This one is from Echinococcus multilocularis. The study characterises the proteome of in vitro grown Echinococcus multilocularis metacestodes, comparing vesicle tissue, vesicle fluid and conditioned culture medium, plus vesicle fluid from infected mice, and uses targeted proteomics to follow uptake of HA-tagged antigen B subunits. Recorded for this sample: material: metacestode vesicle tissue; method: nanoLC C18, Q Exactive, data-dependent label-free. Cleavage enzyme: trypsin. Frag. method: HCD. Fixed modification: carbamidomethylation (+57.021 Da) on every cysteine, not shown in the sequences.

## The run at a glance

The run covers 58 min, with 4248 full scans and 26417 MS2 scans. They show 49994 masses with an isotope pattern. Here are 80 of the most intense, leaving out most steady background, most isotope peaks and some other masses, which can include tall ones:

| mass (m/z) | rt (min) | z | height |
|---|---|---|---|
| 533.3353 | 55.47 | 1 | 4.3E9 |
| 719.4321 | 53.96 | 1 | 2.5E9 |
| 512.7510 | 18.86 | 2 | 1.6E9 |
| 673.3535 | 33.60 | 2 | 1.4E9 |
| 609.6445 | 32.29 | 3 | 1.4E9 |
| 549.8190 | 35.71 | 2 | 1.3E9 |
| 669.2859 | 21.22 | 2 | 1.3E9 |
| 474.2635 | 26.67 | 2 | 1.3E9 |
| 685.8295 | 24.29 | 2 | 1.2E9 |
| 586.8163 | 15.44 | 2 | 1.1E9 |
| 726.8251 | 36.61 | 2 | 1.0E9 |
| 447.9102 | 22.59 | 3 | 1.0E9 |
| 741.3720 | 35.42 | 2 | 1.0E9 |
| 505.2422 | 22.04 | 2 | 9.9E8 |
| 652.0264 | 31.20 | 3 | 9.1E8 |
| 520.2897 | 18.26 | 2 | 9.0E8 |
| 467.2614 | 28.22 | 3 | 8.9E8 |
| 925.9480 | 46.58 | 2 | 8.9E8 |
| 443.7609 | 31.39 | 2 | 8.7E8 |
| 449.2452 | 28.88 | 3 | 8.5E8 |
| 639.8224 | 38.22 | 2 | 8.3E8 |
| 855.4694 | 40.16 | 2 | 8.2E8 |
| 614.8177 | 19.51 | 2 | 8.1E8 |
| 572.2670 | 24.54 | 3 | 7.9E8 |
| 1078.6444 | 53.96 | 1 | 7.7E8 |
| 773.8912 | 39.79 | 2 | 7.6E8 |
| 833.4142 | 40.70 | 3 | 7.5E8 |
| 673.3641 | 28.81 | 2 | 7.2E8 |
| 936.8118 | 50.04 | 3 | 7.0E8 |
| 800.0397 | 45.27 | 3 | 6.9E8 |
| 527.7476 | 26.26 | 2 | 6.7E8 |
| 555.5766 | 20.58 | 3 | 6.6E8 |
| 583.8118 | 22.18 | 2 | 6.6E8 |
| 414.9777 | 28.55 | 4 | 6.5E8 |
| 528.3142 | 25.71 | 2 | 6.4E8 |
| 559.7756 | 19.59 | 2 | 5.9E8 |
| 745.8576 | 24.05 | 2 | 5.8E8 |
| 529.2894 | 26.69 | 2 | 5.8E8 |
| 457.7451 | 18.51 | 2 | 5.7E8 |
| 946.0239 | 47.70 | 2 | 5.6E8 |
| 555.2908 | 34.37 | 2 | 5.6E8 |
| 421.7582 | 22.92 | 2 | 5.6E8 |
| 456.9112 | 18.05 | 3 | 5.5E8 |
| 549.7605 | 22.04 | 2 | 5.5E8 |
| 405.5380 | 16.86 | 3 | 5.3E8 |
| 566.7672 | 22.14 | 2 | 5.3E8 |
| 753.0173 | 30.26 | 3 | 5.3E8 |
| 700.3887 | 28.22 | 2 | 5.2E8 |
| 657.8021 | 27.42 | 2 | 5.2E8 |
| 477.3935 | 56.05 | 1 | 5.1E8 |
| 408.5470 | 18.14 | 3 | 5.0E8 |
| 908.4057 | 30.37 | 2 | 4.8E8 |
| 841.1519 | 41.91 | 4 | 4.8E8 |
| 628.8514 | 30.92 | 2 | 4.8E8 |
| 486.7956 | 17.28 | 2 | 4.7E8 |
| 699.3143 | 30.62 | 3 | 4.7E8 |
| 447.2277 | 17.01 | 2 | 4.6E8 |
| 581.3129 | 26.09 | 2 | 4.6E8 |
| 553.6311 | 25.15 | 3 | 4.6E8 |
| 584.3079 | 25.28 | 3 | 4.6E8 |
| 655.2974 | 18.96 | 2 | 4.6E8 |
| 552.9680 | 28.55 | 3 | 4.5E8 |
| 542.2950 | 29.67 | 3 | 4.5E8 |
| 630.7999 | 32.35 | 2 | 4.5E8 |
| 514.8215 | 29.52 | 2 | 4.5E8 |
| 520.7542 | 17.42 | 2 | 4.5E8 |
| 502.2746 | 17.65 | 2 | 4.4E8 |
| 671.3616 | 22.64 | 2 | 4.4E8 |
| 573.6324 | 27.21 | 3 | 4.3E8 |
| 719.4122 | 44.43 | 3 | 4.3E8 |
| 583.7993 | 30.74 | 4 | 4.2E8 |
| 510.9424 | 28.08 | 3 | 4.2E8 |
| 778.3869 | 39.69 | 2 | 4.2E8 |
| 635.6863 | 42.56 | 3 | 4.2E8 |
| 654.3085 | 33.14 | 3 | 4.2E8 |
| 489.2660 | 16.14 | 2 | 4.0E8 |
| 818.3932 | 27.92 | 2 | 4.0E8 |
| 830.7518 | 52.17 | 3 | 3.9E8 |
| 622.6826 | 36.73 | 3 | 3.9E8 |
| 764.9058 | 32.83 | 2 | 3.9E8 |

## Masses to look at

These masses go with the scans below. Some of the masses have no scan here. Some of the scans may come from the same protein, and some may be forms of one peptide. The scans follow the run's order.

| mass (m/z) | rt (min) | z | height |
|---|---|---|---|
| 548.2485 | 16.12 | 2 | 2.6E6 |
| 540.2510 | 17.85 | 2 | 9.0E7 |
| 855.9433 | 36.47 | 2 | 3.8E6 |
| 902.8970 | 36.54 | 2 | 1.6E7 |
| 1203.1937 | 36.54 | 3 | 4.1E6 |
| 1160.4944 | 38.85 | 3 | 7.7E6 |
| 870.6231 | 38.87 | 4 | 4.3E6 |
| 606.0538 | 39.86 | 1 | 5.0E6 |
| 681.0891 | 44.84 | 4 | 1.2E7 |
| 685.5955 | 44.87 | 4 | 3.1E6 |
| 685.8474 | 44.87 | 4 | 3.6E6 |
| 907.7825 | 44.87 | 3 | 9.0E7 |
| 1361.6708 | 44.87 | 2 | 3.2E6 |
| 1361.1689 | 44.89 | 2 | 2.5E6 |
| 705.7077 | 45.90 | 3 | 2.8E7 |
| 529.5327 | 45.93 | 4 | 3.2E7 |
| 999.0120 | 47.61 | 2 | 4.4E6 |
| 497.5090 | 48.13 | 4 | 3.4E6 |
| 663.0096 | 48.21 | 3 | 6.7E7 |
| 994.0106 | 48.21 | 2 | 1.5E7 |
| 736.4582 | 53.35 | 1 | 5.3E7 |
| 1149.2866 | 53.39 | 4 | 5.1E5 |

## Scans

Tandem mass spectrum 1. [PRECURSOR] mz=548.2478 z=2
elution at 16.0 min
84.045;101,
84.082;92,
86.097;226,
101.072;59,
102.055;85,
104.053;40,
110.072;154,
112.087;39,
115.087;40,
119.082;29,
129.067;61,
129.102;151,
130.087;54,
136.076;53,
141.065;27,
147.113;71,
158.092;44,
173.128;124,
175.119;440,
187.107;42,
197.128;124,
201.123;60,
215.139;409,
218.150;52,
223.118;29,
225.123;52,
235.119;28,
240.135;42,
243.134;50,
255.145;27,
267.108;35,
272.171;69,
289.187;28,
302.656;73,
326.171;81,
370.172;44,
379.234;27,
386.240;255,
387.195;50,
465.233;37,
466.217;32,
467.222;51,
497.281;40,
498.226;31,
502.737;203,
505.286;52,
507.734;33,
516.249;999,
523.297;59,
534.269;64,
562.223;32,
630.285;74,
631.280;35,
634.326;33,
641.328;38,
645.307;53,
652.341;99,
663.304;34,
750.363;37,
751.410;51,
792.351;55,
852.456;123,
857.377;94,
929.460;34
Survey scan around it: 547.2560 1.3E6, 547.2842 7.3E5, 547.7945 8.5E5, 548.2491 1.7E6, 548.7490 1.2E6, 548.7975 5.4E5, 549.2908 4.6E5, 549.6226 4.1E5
Peak identities:
175.119: y1
387.195: y3
534.269: y4
663.304: y5
792.351: y6
562.223: b4
158.092: y1-NH3
370.172: y3-NH3
516.249: y4-H2O
645.307: y5-H2O
466.217: y7-NH3++
498.226: b4-CH4SO
857.377: b7-CH4SO
84.045: immonium E-H2O
102.055: immonium E
104.053: immonium M
112.087: immonium R-NH3
Candidate: M[+15.9949]REEFPDR 0.99
Protein: Tubulin beta-1 chain (TUB-1, Q9NFZ7)
Likely co-fragmented peptide: EITVEHPAAK/2 at m/z 547.80, with y1 147.113, y2 218.150, b2 243.134, y3 289.187, y4 386.240, y5 523.297, y6 652.341, y7 751.410, y8 852.456

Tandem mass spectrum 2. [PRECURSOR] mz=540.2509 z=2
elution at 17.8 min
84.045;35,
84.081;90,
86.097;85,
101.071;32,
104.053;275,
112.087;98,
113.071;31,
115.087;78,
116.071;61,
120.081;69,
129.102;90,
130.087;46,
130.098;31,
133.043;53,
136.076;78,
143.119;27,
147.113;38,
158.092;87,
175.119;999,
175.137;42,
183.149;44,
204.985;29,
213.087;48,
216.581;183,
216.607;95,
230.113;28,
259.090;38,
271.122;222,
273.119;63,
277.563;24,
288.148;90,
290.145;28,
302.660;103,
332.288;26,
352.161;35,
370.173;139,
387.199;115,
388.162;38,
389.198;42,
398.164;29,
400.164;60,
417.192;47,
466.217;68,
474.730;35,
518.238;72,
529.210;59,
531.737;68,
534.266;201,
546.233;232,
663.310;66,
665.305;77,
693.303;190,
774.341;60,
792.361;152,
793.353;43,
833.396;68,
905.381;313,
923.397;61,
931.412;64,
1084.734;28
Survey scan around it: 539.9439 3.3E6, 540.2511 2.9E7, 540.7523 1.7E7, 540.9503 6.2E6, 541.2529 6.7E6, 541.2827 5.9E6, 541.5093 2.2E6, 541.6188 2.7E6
Against scan 1, this peptide measures about 15.99 Da lighter. Recurring here: that scan's y1, y3, y4 and y5. Moved by the same mass: scan 1's b4 to 546.233.
Peak identities:
175.119: y1
290.145: y2
387.199: y3
534.266: y4
663.310: y5
474.730: y7++
288.148: b2
417.192: b3
546.233: b4
693.303: b5
905.381: b7
158.092: y1-NH3
273.119: y2-NH3
370.173: y3-NH3
774.341: y6-H2O
388.162: y6-NH3++
466.217: y7-NH3++
271.122: b2-NH3
400.164: b3-NH3
529.210: b4-NH3
389.198: a3
518.238: a4
665.305: a5
531.737: prec-NH3++
213.087: internal PD
259.090: internal EE
84.045: immonium E-H2O
104.053: immonium M
112.087: immonium R-NH3
120.081: immonium F
Candidate: MREEFPDR 0.99
Protein: Tubulin beta-1 chain (TUB-1, Q9NFZ7)

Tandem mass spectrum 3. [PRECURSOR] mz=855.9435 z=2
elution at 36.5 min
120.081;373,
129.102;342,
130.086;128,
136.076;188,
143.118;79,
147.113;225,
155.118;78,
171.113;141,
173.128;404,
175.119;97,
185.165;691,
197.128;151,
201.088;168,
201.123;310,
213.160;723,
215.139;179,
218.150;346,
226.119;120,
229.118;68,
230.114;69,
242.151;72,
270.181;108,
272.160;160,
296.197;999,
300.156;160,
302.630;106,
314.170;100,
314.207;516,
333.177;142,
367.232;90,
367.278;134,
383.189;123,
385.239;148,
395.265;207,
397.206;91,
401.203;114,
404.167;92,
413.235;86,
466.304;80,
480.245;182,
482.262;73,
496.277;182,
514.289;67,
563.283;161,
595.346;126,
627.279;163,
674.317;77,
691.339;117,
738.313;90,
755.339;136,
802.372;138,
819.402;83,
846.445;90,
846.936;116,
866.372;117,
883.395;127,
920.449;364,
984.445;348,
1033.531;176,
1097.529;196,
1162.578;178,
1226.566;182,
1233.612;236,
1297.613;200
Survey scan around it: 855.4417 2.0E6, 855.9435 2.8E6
Peak identities:
147.113: y1
218.150: y2
333.177: y3
480.245: y4
627.279: y5
755.339: y6
883.395: y7
984.445: y8
1097.529: y9
1226.566: y10
1297.613: y11
213.160: b2
314.207: b3
129.102: y1-H2O
130.086: y1-NH3
201.123: y2-NH3
563.283: y5-CH4SO
691.339: y6-CH4SO
738.313: y6-NH3
819.402: y7-CH4SO
866.372: y7-NH3
920.449: y8-CH4SO
1033.531: y9-CH4SO
1162.578: y10-CH4SO
1233.612: y11-CH4SO
296.197: b3-H2O
395.265: b4-H2O
466.304: b5-H2O
595.346: b6-H2O
185.165: a2
846.445: prec-H2O++
846.936: prec-NH3++
143.118: internal VA-CO
171.113: internal VA
197.128: internal LT-H2O
201.088: internal AE
215.139: internal LT
230.114: internal TQ
272.160: internal TVA
300.156: internal VAE
314.170: internal AEL
401.203: internal TVAE
120.081: immonium F
Candidate: VLTVAELTQQM[+15.9949]FDAK via the M+1 peak 0.99
Protein: Tubulin beta-1 chain (TUB-1, Q9NFZ7)

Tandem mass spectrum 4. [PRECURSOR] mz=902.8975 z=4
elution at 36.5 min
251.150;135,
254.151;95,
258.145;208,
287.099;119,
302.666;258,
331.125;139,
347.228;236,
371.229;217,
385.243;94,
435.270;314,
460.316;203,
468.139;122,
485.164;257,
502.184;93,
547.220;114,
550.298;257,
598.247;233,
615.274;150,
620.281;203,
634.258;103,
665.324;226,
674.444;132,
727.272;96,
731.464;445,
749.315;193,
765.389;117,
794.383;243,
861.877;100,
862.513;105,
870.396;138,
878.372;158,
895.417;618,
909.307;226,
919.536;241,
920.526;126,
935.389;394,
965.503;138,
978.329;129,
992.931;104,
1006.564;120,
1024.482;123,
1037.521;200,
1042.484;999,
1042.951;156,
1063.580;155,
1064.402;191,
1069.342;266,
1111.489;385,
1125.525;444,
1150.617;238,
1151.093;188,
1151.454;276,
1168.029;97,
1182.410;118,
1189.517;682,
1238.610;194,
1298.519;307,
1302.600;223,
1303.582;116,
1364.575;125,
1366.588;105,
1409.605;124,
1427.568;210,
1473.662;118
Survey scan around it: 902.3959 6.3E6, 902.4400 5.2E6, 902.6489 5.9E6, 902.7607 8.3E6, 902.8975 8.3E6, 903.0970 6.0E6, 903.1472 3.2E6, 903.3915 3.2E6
Peak identities:
347.228: y3
460.316: y4
674.444: y6
731.464: y7
862.513: y8
919.536: y9
1006.564: y10
1063.580: y11
258.145: b2
547.220: b4
634.258: b5
909.307: b7
1069.342: b8
1182.410: b9
Candidate: KECESCDCLQGFQMCHSLGGGTGSGMGTLLISK via the M+3 peak 0.85
Protein: Tubulin beta-1 chain (TUB-1, Q9NFZ7)

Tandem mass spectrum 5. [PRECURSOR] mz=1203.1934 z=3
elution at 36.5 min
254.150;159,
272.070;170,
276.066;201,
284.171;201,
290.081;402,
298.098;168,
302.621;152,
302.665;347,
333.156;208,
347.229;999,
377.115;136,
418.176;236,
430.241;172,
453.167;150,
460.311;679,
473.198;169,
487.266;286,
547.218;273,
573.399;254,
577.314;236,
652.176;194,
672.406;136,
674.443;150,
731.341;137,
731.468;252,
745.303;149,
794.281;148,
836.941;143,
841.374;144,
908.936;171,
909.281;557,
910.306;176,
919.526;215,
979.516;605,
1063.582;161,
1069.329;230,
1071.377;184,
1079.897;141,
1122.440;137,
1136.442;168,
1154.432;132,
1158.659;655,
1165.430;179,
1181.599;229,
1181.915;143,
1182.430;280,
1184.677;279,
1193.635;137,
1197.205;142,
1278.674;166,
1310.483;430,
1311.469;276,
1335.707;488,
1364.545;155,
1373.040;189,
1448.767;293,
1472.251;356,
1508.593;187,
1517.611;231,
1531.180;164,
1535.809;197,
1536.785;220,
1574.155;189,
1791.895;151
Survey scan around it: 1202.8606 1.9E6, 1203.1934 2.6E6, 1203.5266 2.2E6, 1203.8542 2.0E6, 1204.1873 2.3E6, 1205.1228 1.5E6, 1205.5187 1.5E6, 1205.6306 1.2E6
Peak identities:
347.229: y3
460.311: y4
573.399: y5
674.443: y6
731.468: y7
919.526: y9
1063.582: y11
1278.674: y14
1335.707: y15
1448.767: y16
1535.809: y17
836.941: y18++
418.176: b3
547.218: b4
794.281: b6
1069.329: b8
1182.430: b9
1310.483: b10
1508.593: b28-NH3++
1154.432: a9
333.156: internal QGF
377.115: internal CES
Candidate: KECESCDCLQGFQMCHSLGGGTGSGMGTLLISK via the M+2 peak 0.70; or KECESCDCLQGFQ[+0.9840]MCHSLGGGTGSGMGTLLISK via the M+1 peak 0.15; or KECESCDCLQ[+0.9840]GFQMCHSLGGGTGSGMGTLLISK via the M+1 peak 0.10
A deamidated peptide is hard to tell from a heavier isotope of the unmodified one.
Protein: Tubulin beta-1 chain (TUB-1, Q9NFZ7)

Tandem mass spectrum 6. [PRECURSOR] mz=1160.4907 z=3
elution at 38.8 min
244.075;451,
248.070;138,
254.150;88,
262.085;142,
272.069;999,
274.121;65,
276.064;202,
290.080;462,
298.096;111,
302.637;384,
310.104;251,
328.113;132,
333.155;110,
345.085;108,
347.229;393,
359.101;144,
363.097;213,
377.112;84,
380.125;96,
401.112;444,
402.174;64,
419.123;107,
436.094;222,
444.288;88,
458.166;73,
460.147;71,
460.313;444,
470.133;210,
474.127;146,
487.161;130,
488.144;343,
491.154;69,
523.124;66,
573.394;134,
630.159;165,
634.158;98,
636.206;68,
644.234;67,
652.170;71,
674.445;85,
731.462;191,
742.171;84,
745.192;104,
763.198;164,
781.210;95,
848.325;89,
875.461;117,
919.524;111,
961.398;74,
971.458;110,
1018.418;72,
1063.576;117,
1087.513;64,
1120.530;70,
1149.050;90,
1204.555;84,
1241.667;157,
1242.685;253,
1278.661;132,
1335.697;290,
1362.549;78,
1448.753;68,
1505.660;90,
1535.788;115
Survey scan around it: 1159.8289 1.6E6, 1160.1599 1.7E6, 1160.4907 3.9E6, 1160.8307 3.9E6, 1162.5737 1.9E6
Peak identities:
347.229: y3
460.313: y4
573.394: y5
674.445: y6
731.462: y7
919.524: y9
1063.576: y11
1278.661: y14
1335.697: y15
1448.753: y16
1535.788: y17
1120.530: y22++
1149.050: y23++
290.080: b2
419.123: b3
781.210: b6
1204.555: y24-NH3++
272.069: b2-H2O
401.112: b3-H2O
488.144: b4-H2O
763.198: b6-H2O
262.085: a2
248.070: internal SC
274.121: internal CL
276.064: internal CD
298.096: internal CH
333.155: internal QGF
345.085: internal SCD-H2O
359.101: internal CES-H2O
363.097: internal SCD
377.112: internal CES
436.094: internal CDC
523.124: internal SCDC
Candidate: ECESCDCLQGFQ[+0.9840]MCHSLGGGTGSGMGTLLISK via the M+1 peak 0.75; or ECESCDCLQGFQMCHSLGGGTGSGMGTLLISK via the M+2 peak 0.10; or ECESCDCLQ[+0.9840]GFQMCHSLGGGTGSGMGTLLISK via the M+1 peak 0.05
A deamidated peptide is hard to tell from a heavier isotope of the unmodified one.
Protein: Tubulin beta-1 chain (TUB-1, Q9NFZ7)

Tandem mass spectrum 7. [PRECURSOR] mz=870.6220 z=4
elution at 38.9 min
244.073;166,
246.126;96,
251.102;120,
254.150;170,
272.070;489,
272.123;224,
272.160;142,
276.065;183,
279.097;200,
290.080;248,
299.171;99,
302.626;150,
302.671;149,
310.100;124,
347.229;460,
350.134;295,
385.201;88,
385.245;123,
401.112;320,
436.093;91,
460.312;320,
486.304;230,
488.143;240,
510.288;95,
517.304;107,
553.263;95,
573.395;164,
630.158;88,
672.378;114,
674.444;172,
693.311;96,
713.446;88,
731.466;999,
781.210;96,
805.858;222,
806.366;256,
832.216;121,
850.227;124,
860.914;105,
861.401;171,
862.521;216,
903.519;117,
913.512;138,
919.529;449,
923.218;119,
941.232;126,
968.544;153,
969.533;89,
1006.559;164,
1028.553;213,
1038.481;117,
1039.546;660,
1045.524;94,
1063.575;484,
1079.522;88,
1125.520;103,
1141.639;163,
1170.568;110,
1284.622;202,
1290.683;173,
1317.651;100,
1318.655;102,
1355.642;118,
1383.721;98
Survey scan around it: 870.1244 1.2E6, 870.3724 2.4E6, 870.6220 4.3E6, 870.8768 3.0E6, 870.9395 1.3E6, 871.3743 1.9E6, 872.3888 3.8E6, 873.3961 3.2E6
Peak identities:
347.229: y3
460.312: y4
573.395: y5
674.444: y6
731.466: y7
919.529: y9
1006.559: y10
1063.575: y11
290.080: b2
781.210: b6
941.232: b7
713.446: y7-H2O
1318.655: y15-NH3
272.070: b2-H2O
401.112: b3-H2O
488.143: b4-H2O
254.150: internal GTL-H2O
272.160: internal GTL
276.065: internal CD
299.171: internal LQG
385.245: internal GTLL
436.093: internal CDC
Candidate: ECESCDCLQGFQMCHSLGGGTGSGMGTLLISK via the M+2 peak 0.85
Protein: Tubulin beta-1 chain (TUB-1, Q9NFZ7)

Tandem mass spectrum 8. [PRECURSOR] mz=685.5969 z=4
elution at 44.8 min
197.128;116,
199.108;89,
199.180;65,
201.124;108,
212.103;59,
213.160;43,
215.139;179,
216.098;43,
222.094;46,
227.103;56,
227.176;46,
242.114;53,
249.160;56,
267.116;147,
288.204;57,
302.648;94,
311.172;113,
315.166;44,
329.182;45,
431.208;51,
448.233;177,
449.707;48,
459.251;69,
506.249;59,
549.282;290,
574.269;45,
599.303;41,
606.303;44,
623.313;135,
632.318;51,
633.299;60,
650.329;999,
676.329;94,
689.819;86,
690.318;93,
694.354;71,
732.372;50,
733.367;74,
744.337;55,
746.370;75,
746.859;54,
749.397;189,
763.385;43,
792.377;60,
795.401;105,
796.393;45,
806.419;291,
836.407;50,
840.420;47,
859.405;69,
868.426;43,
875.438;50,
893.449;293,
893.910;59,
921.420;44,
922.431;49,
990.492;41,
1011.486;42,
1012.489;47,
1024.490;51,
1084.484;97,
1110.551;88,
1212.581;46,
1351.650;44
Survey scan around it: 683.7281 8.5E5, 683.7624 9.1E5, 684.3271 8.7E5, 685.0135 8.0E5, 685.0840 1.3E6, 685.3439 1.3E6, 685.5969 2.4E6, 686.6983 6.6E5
Peak identities:
288.204: y2
448.233: y3
549.282: y4
650.329: y5
749.397: y6
806.419: y7
893.449: y8
1212.581: y11
1024.490: y19++
215.139: b2
329.182: b3
763.385: b14++
431.208: y3-NH3
632.318: y5-H2O
633.299: y5-NH3
732.372: y6-NH3
875.438: y8-H2O
197.128: b2-H2O
311.172: b3-H2O
840.420: b16-H2O++
199.108: internal PT
201.124: internal VT
212.103: internal NP
213.160: internal LV
216.098: internal TN
Candidate: LTNPTYGDLNHLVSATM[+15.9949]SGVTTCLR via the M+2 peak 0.90
Protein: Tubulin beta-1 chain (TUB-1, Q9NFZ7)

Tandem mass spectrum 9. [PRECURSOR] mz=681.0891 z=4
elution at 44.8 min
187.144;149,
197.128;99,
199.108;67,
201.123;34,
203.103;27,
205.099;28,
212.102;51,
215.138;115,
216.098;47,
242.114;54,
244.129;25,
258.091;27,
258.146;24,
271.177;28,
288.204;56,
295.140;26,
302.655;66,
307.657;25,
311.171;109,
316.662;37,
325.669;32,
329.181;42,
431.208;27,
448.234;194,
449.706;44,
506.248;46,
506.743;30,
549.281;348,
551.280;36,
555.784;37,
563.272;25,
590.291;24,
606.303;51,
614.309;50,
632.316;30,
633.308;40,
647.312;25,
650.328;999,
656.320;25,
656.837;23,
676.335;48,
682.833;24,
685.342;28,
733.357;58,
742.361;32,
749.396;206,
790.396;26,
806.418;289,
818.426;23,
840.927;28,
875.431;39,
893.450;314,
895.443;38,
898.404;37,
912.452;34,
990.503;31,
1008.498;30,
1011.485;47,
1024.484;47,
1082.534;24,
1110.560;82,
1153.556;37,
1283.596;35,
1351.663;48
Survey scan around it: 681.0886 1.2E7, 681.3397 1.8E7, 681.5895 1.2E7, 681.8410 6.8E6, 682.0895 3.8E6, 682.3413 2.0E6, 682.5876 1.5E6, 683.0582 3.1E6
Peak identities:
288.204: y2
448.234: y3
549.281: y4
650.328: y5
325.669: y5++
749.396: y6
806.418: y7
893.450: y8
1024.484: y9
563.272: y10++
1283.596: y12
215.138: b2
329.181: b3
271.177: y2-NH3
431.208: y3-NH3
632.316: y5-H2O
633.308: y5-NH3
316.662: y5-H2O++
875.431: y8-H2O
682.833: y13-H2O++
197.128: b2-H2O
311.171: b3-H2O
790.396: b15-NH3++
187.144: a2
199.108: internal PT
201.123: internal VT
203.103: internal TT
212.102: internal NP
216.098: internal TN
244.129: internal SGV
258.146: internal VSA
Candidate: LTNPTYGDLNHLVSATMSGVTTCLR 0.99
Protein: Tubulin beta-1 chain (TUB-1, Q9NFZ7)

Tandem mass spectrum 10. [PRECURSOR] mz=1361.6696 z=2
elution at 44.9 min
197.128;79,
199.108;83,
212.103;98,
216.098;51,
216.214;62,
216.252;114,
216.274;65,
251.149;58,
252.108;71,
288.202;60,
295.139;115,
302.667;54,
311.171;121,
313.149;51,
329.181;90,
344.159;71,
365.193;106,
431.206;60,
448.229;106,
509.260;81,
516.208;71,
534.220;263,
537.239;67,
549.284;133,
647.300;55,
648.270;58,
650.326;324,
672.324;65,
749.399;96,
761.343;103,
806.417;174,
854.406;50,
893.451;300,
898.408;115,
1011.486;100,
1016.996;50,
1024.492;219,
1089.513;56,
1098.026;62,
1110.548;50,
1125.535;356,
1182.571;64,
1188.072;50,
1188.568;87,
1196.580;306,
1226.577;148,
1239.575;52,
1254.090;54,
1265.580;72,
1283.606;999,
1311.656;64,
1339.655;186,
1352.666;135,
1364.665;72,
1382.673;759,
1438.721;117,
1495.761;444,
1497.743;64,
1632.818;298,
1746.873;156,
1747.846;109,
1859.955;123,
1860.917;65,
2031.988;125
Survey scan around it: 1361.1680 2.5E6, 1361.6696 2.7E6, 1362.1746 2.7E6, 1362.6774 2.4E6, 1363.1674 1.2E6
Peak identities:
288.202: y2
448.229: y3
549.284: y4
650.326: y5
749.399: y6
806.417: y7
893.451: y8
1024.492: y9
1125.535: y10
1196.580: y11
1283.606: y12
1382.673: y13
1495.761: y14
1632.818: y15
1746.873: y16
1859.955: y17
2031.988: y19
1098.026: y20++
1254.090: y23++
329.181: b3
1089.513: b10
1226.577: b11
1339.655: b12
1438.721: b13
431.206: y3-NH3
1265.580: y12-H2O
1364.665: y13-H2O
1188.072: y22-H2O++
1188.568: y22-NH3++
197.128: b2-H2O
311.171: b3-H2O
672.324: b6-H2O
1352.666: prec-NH3++
199.108: internal PT
212.103: internal NP
216.098: internal TN
251.149: internal HL
252.108: internal NH
295.139: internal TNP-H2O
313.149: internal TNP
365.193: internal LNH
534.220: internal PTYGD
647.300: internal PTYGDL
Candidate: LTNPTYGDLNHLVSATMSGVTTCLR via the M+1 peak 0.99
Protein: Tubulin beta-1 chain (TUB-1, Q9NFZ7)

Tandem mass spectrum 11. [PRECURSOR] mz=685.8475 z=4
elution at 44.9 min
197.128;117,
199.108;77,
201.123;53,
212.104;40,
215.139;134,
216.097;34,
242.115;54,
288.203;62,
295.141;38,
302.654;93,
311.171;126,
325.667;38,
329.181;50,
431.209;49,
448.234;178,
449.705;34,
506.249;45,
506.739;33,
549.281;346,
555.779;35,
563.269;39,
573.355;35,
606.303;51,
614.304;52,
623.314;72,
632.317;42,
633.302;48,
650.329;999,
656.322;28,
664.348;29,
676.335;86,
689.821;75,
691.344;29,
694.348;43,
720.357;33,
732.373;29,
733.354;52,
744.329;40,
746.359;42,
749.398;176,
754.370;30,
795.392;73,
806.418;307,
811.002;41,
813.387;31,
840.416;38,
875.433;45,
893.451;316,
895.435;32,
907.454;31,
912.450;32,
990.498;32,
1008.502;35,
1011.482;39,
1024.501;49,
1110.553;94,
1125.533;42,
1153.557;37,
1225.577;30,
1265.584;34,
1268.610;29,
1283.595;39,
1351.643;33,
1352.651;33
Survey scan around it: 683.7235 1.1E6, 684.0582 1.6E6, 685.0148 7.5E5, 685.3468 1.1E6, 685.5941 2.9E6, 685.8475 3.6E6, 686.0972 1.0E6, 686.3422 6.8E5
Peak identities:
288.203: y2
448.234: y3
549.281: y4
650.329: y5
325.667: y5++
749.398: y6
806.418: y7
893.451: y8
1024.501: y19++
215.139: b2
329.181: b3
1225.577: b23++
431.209: y3-NH3
632.317: y5-H2O
633.302: y5-NH3
732.373: y6-NH3
197.128: b2-H2O
311.171: b3-H2O
840.416: b16-H2O++
199.108: internal PT
201.123: internal VT
212.104: internal NP
216.097: internal TN
Candidate: LTNPTYGDLNHLVSATM[+15.9949]SGVTTCLR via the M+3 peak 0.80; or LTNPTYGDLNH[+15.9949]LVSATMSGVTTCLR via the M+3 peak 0.05
Same sequence; the site is what is uncertain.
Protein: Tubulin beta-1 chain (TUB-1, Q9NFZ7)

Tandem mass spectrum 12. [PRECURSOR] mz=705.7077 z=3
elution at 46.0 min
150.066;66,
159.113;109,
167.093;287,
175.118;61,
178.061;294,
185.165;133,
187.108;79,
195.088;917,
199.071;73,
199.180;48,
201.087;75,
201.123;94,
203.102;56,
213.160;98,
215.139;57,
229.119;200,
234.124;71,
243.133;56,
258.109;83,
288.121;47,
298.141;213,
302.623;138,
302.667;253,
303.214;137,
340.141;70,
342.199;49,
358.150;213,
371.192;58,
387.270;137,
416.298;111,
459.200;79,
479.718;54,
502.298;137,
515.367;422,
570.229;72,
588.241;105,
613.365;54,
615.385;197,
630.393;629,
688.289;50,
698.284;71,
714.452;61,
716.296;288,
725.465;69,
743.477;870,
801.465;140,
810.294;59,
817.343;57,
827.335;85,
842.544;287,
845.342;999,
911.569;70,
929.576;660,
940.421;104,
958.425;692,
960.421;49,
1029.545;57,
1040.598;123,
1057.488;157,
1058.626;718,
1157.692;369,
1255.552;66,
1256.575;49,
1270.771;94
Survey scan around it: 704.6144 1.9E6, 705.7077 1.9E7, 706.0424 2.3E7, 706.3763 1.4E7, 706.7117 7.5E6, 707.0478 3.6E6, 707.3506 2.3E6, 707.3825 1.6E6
Peak identities:
303.214: y2
416.298: y3
515.367: y4
630.393: y5
743.477: y6
842.544: y7
929.576: y8
1058.626: y9
1157.692: y10
1270.771: y11
1029.545: y18++
195.088: b2
358.150: b3
459.200: b4
588.241: b5
716.296: b7
845.342: b8
958.425: b9
479.718: b9++
1057.488: b10
613.365: y5-NH3
725.465: y6-H2O
911.569: y8-H2O
340.141: b3-H2O
570.229: b5-H2O
698.284: b7-H2O
827.335: b8-H2O
940.421: b9-H2O
1255.552: b12-H2O
167.093: a2
817.343: a8
159.113: internal SV-CO
185.165: internal LV-CO
187.108: internal SV
201.087: internal AE
201.123: internal VE-CO
213.160: internal LV
215.139: internal EL-CO
229.119: internal VE
243.133: internal EL
258.109: internal EGA
288.121: internal TEG
342.199: internal ELV
371.192: internal GAEL
Candidate: GHYTEGAELVESVLDVIRK 0.99
Protein: Tubulin beta-1 chain (TUB-1, Q9NFZ7)

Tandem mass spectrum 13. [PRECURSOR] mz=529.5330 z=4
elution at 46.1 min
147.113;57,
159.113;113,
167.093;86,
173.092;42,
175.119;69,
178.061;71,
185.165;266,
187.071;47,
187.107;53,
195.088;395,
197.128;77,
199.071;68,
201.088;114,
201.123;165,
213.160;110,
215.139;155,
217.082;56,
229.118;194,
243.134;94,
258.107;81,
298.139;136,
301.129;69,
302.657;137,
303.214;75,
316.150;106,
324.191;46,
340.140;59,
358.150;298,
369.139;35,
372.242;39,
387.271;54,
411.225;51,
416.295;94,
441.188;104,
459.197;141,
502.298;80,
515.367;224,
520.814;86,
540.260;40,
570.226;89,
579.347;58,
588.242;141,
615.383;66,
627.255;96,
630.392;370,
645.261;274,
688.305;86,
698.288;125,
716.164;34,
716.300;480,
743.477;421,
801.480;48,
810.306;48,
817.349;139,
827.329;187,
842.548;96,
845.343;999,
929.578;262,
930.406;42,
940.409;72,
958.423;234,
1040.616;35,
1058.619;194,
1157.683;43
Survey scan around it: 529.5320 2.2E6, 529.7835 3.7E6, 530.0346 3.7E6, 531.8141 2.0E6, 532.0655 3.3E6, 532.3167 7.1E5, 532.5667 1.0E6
The same neutral mass as scan 12, at another charge and at about the same time. Recurring here: scan 12's y3, y4, y5, y6, y7, y8, y9 and y10.
Peak identities:
147.113: y1
303.214: y2
416.295: y3
515.367: y4
630.392: y5
743.477: y6
372.242: y6++
842.548: y7
929.578: y8
1058.619: y9
1157.683: y10
579.347: y10++
195.088: b2
358.150: b3
459.197: b4
588.242: b5
645.261: b6
716.300: b7
845.343: b8
958.423: b9
1040.616: y9-H2O
340.140: b3-H2O
441.188: b4-H2O
570.226: b5-H2O
627.255: b6-H2O
698.288: b7-H2O
827.329: b8-H2O
940.409: b9-H2O
167.093: a2
688.305: a7
817.349: a8
159.113: internal SV-CO
173.092: internal AE-CO
185.165: internal LV-CO
187.071: internal EG
187.107: internal SV
199.071: internal ES-H2O
201.088: internal AE
201.123: internal VE-CO
213.160: internal LV
215.139: internal EL-CO
217.082: internal ES
229.118: internal VE
243.134: internal EL
258.107: internal EGA
298.139: internal VES-H2O
301.129: internal HY
316.150: internal VES
Candidate: GHYTEGAELVESVLDVIRK 0.99
Protein: Tubulin beta-1 chain (TUB-1, Q9NFZ7)

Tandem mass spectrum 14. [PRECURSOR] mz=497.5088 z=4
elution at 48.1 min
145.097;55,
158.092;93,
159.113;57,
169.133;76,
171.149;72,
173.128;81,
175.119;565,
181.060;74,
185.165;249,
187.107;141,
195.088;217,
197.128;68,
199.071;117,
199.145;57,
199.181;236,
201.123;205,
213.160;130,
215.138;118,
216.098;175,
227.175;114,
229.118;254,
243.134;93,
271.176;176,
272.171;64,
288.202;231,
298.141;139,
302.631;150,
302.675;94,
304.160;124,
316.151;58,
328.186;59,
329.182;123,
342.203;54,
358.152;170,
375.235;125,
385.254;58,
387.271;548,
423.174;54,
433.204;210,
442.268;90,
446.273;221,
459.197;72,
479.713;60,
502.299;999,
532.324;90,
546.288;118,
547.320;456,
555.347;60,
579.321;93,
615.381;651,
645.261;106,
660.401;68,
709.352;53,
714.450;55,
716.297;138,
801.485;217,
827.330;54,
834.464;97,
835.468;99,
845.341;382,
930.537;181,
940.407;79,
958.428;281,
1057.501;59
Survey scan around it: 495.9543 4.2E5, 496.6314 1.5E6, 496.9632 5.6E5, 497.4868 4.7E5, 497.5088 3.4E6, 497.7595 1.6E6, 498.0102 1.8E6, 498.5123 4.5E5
Against scan 12, this peptide measures about 128.10 Da lighter. Recurring here: that scan's b2, b3, b4, b7, b8, b9, b9++ and b10. Shifted by that mass: scan 12's y2 to 175.119 (y1 here), y3 to 288.202 (y2 here), y4 to 387.271 (y3 here), y5 to 502.299 (y4 here), y6 to 615.381 (y5 here).
Peak identities:
175.119: y1
288.202: y2
387.271: y3
502.299: y4
615.381: y5
714.450: y6
801.485: y7
930.537: y8
195.088: b2
358.152: b3
459.197: b4
645.261: b6
716.297: b7
845.341: b8
423.174: b8++
958.428: b9
479.713: b9++
1057.501: b10
158.092: y1-NH3
271.176: y2-NH3
827.330: b8-H2O
940.407: b9-H2O
159.113: internal SV-CO
185.165: internal LV-CO
187.107: internal SV
201.123: internal VE-CO
213.160: internal LV
215.138: internal EL-CO
229.118: internal VE
243.134: internal EL
298.141: internal VES-H2O
316.151: internal VES
328.186: internal VLD
342.203: internal ELV
Candidate: GHYTEGAELVESVLDVIR 0.99
Protein: Tubulin beta-1 chain (TUB-1, Q9NFZ7)
Likely co-fragmented peptide: LISQIVSSITASLR/3 at m/z 496.63, with b2 227.175, y3 375.235, b4 442.268, y4 446.273, y5 547.320, b5 555.347, y6 660.401, y8 834.464

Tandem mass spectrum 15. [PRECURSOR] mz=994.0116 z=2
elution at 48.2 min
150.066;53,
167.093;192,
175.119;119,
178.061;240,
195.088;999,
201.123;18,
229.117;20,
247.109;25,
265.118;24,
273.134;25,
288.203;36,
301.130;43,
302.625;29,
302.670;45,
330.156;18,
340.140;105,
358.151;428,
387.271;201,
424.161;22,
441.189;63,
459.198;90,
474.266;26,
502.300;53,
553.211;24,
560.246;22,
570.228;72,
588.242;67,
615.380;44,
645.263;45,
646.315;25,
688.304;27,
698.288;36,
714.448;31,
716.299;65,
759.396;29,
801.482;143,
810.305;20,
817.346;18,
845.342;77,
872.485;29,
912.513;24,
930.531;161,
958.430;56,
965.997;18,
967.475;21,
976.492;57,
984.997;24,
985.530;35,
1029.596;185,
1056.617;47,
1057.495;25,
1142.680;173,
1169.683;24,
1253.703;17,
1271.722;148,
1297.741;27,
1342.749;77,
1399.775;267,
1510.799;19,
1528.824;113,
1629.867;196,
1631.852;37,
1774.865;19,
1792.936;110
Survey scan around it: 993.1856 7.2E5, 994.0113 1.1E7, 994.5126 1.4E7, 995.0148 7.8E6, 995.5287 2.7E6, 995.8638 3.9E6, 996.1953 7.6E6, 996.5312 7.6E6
The same neutral mass as scan 14, at another charge and at about the same time. Shared peaks include that scan's y1, y2, y3, y4, y5, y6, y7 and y8.
Peak identities:
175.119: y1
288.203: y2
387.271: y3
502.300: y4
615.380: y5
714.448: y6
801.482: y7
930.531: y8
1029.596: y9
1142.680: y10
1271.722: y11
1342.749: y12
1399.775: y13
1528.824: y14
1629.867: y15
1792.936: y16
195.088: b2
358.151: b3
459.198: b4
588.242: b5
645.263: b6
716.299: b7
845.342: b8
958.430: b9
1057.495: b10
912.513: y8-H2O
1253.703: y11-H2O
1510.799: y14-H2O
340.140: b3-H2O
441.189: b4-H2O
570.228: b5-H2O
698.288: b7-H2O
167.093: a2
330.156: a3
560.246: a5
688.304: a7
817.346: a8
984.997: prec-H2O++
201.123: internal VE-CO
229.117: internal VE
247.109: internal YT-H2O
265.118: internal YT
273.134: internal HY-CO
301.130: internal HY
Candidate: GHYTEGAELVESVLDVIR 0.99
Protein: Tubulin beta-1 chain (TUB-1, Q9NFZ7)

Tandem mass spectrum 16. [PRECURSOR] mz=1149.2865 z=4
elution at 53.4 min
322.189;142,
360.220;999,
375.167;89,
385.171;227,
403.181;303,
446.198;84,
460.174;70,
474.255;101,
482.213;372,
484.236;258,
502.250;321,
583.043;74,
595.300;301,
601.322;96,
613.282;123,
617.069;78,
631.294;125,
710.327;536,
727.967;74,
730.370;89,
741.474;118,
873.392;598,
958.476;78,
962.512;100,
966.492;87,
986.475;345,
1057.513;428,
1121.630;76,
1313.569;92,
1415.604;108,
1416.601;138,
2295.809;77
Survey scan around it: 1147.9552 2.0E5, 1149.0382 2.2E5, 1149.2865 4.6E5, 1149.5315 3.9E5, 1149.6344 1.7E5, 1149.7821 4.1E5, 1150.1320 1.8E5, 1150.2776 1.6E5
Peak identities:
322.189: y2
482.213: y3
595.300: y4
710.327: y5
873.392: y6
986.475: y7
1057.513: y8
1416.601: y11
403.181: b4
502.250: b5
601.322: b6
730.370: b7
385.171: b4-H2O
484.236: b5-H2O
474.255: a5
375.167: internal PYN
Candidate: VSDTVVEPYNATLSIHQLVENTDETFCIDN[+0.9840]EALYDICFR via the M+2 peak 0.55; or VSDTVVEPYN[+0.9840]ATLSIHQLVENTDETFCIDNEALYDICFR via the M+2 peak 0.10; or VSDTVVEPYNATLSIHQLVEN[+0.9840]TDETFCIDNEALYDICFR via the M+2 peak 0.10; or VSDTVVEPYNATLSIHQLVENTDETFCIDNEALYDICFR via the M+3 peak 0.10
A deamidated peptide is hard to tell from a heavier isotope of the unmodified one.
Protein: Tubulin beta-1 chain (TUB-1, Q9NFZ7), if the peptide is right

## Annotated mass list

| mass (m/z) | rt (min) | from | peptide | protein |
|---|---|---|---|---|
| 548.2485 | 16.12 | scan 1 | M[+15.9949]REEFPDR | TUB-1 |
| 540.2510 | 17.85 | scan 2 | MREEFPDR | TUB-1 |
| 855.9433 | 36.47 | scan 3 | VLTVAELTQQM[+15.9949]FDAK via the M+1 peak | TUB-1 |
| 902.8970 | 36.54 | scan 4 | KECESCDCLQGFQMCHSLGGGTGSGMGTLLISK via the M+3 peak | TUB-1 |
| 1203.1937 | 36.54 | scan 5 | KECESCDCLQGFQMCHSLGGGTGSGMGTLLISK via the M+2 peak (uncertain) | TUB-1 |
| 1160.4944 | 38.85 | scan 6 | ECESCDCLQGFQ[+0.9840]MCHSLGGGTGSGMGTLLISK via the M+1 peak (uncertain) | TUB-1 |
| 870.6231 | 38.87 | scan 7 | ECESCDCLQGFQMCHSLGGGTGSGMGTLLISK via the M+2 peak | TUB-1 |
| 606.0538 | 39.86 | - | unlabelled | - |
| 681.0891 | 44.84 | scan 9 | LTNPTYGDLNHLVSATMSGVTTCLR | TUB-1 |
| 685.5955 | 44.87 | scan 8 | LTNPTYGDLNHLVSATM[+15.9949]SGVTTCLR via the M+2 peak | TUB-1 |
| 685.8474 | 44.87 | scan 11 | LTNPTYGDLNHLVSATM[+15.9949]SGVTTCLR via the M+3 peak (site uncertain) | TUB-1 |
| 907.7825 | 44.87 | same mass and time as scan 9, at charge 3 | LTNPTYGDLNHLVSATMSGVTTCLR | TUB-1 |
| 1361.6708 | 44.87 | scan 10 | LTNPTYGDLNHLVSATMSGVTTCLR via the M+1 peak | TUB-1 |
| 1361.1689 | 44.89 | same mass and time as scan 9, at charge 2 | LTNPTYGDLNHLVSATMSGVTTCLR | TUB-1 |
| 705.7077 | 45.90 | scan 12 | GHYTEGAELVESVLDVIRK | TUB-1 |
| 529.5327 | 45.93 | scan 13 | GHYTEGAELVESVLDVIRK | TUB-1 |
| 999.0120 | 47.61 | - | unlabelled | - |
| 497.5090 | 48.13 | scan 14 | GHYTEGAELVESVLDVIR | TUB-1 |
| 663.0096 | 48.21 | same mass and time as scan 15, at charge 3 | GHYTEGAELVESVLDVIR | TUB-1 |
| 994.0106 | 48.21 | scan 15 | GHYTEGAELVESVLDVIR | TUB-1 |
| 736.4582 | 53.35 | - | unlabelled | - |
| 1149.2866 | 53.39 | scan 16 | VSDTVVEPYNATLSIHQLVENTDETFCIDN[+0.9840]EALYDICFR via the M+2 peak (uncertain) | TUB-1, if the peptide is right |

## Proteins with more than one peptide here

- Scans 1, 2, 3, 4, 5, 6, 7, 8, 9, 10, 11, 12, 13, 14 and 15: 7 peptides of Tubulin beta-1 chain (TUB-1, Q9NFZ7). These scans cover residues 104-162, 217-241 and 283-297 of its 448 residues. Scan 16 may belong here too.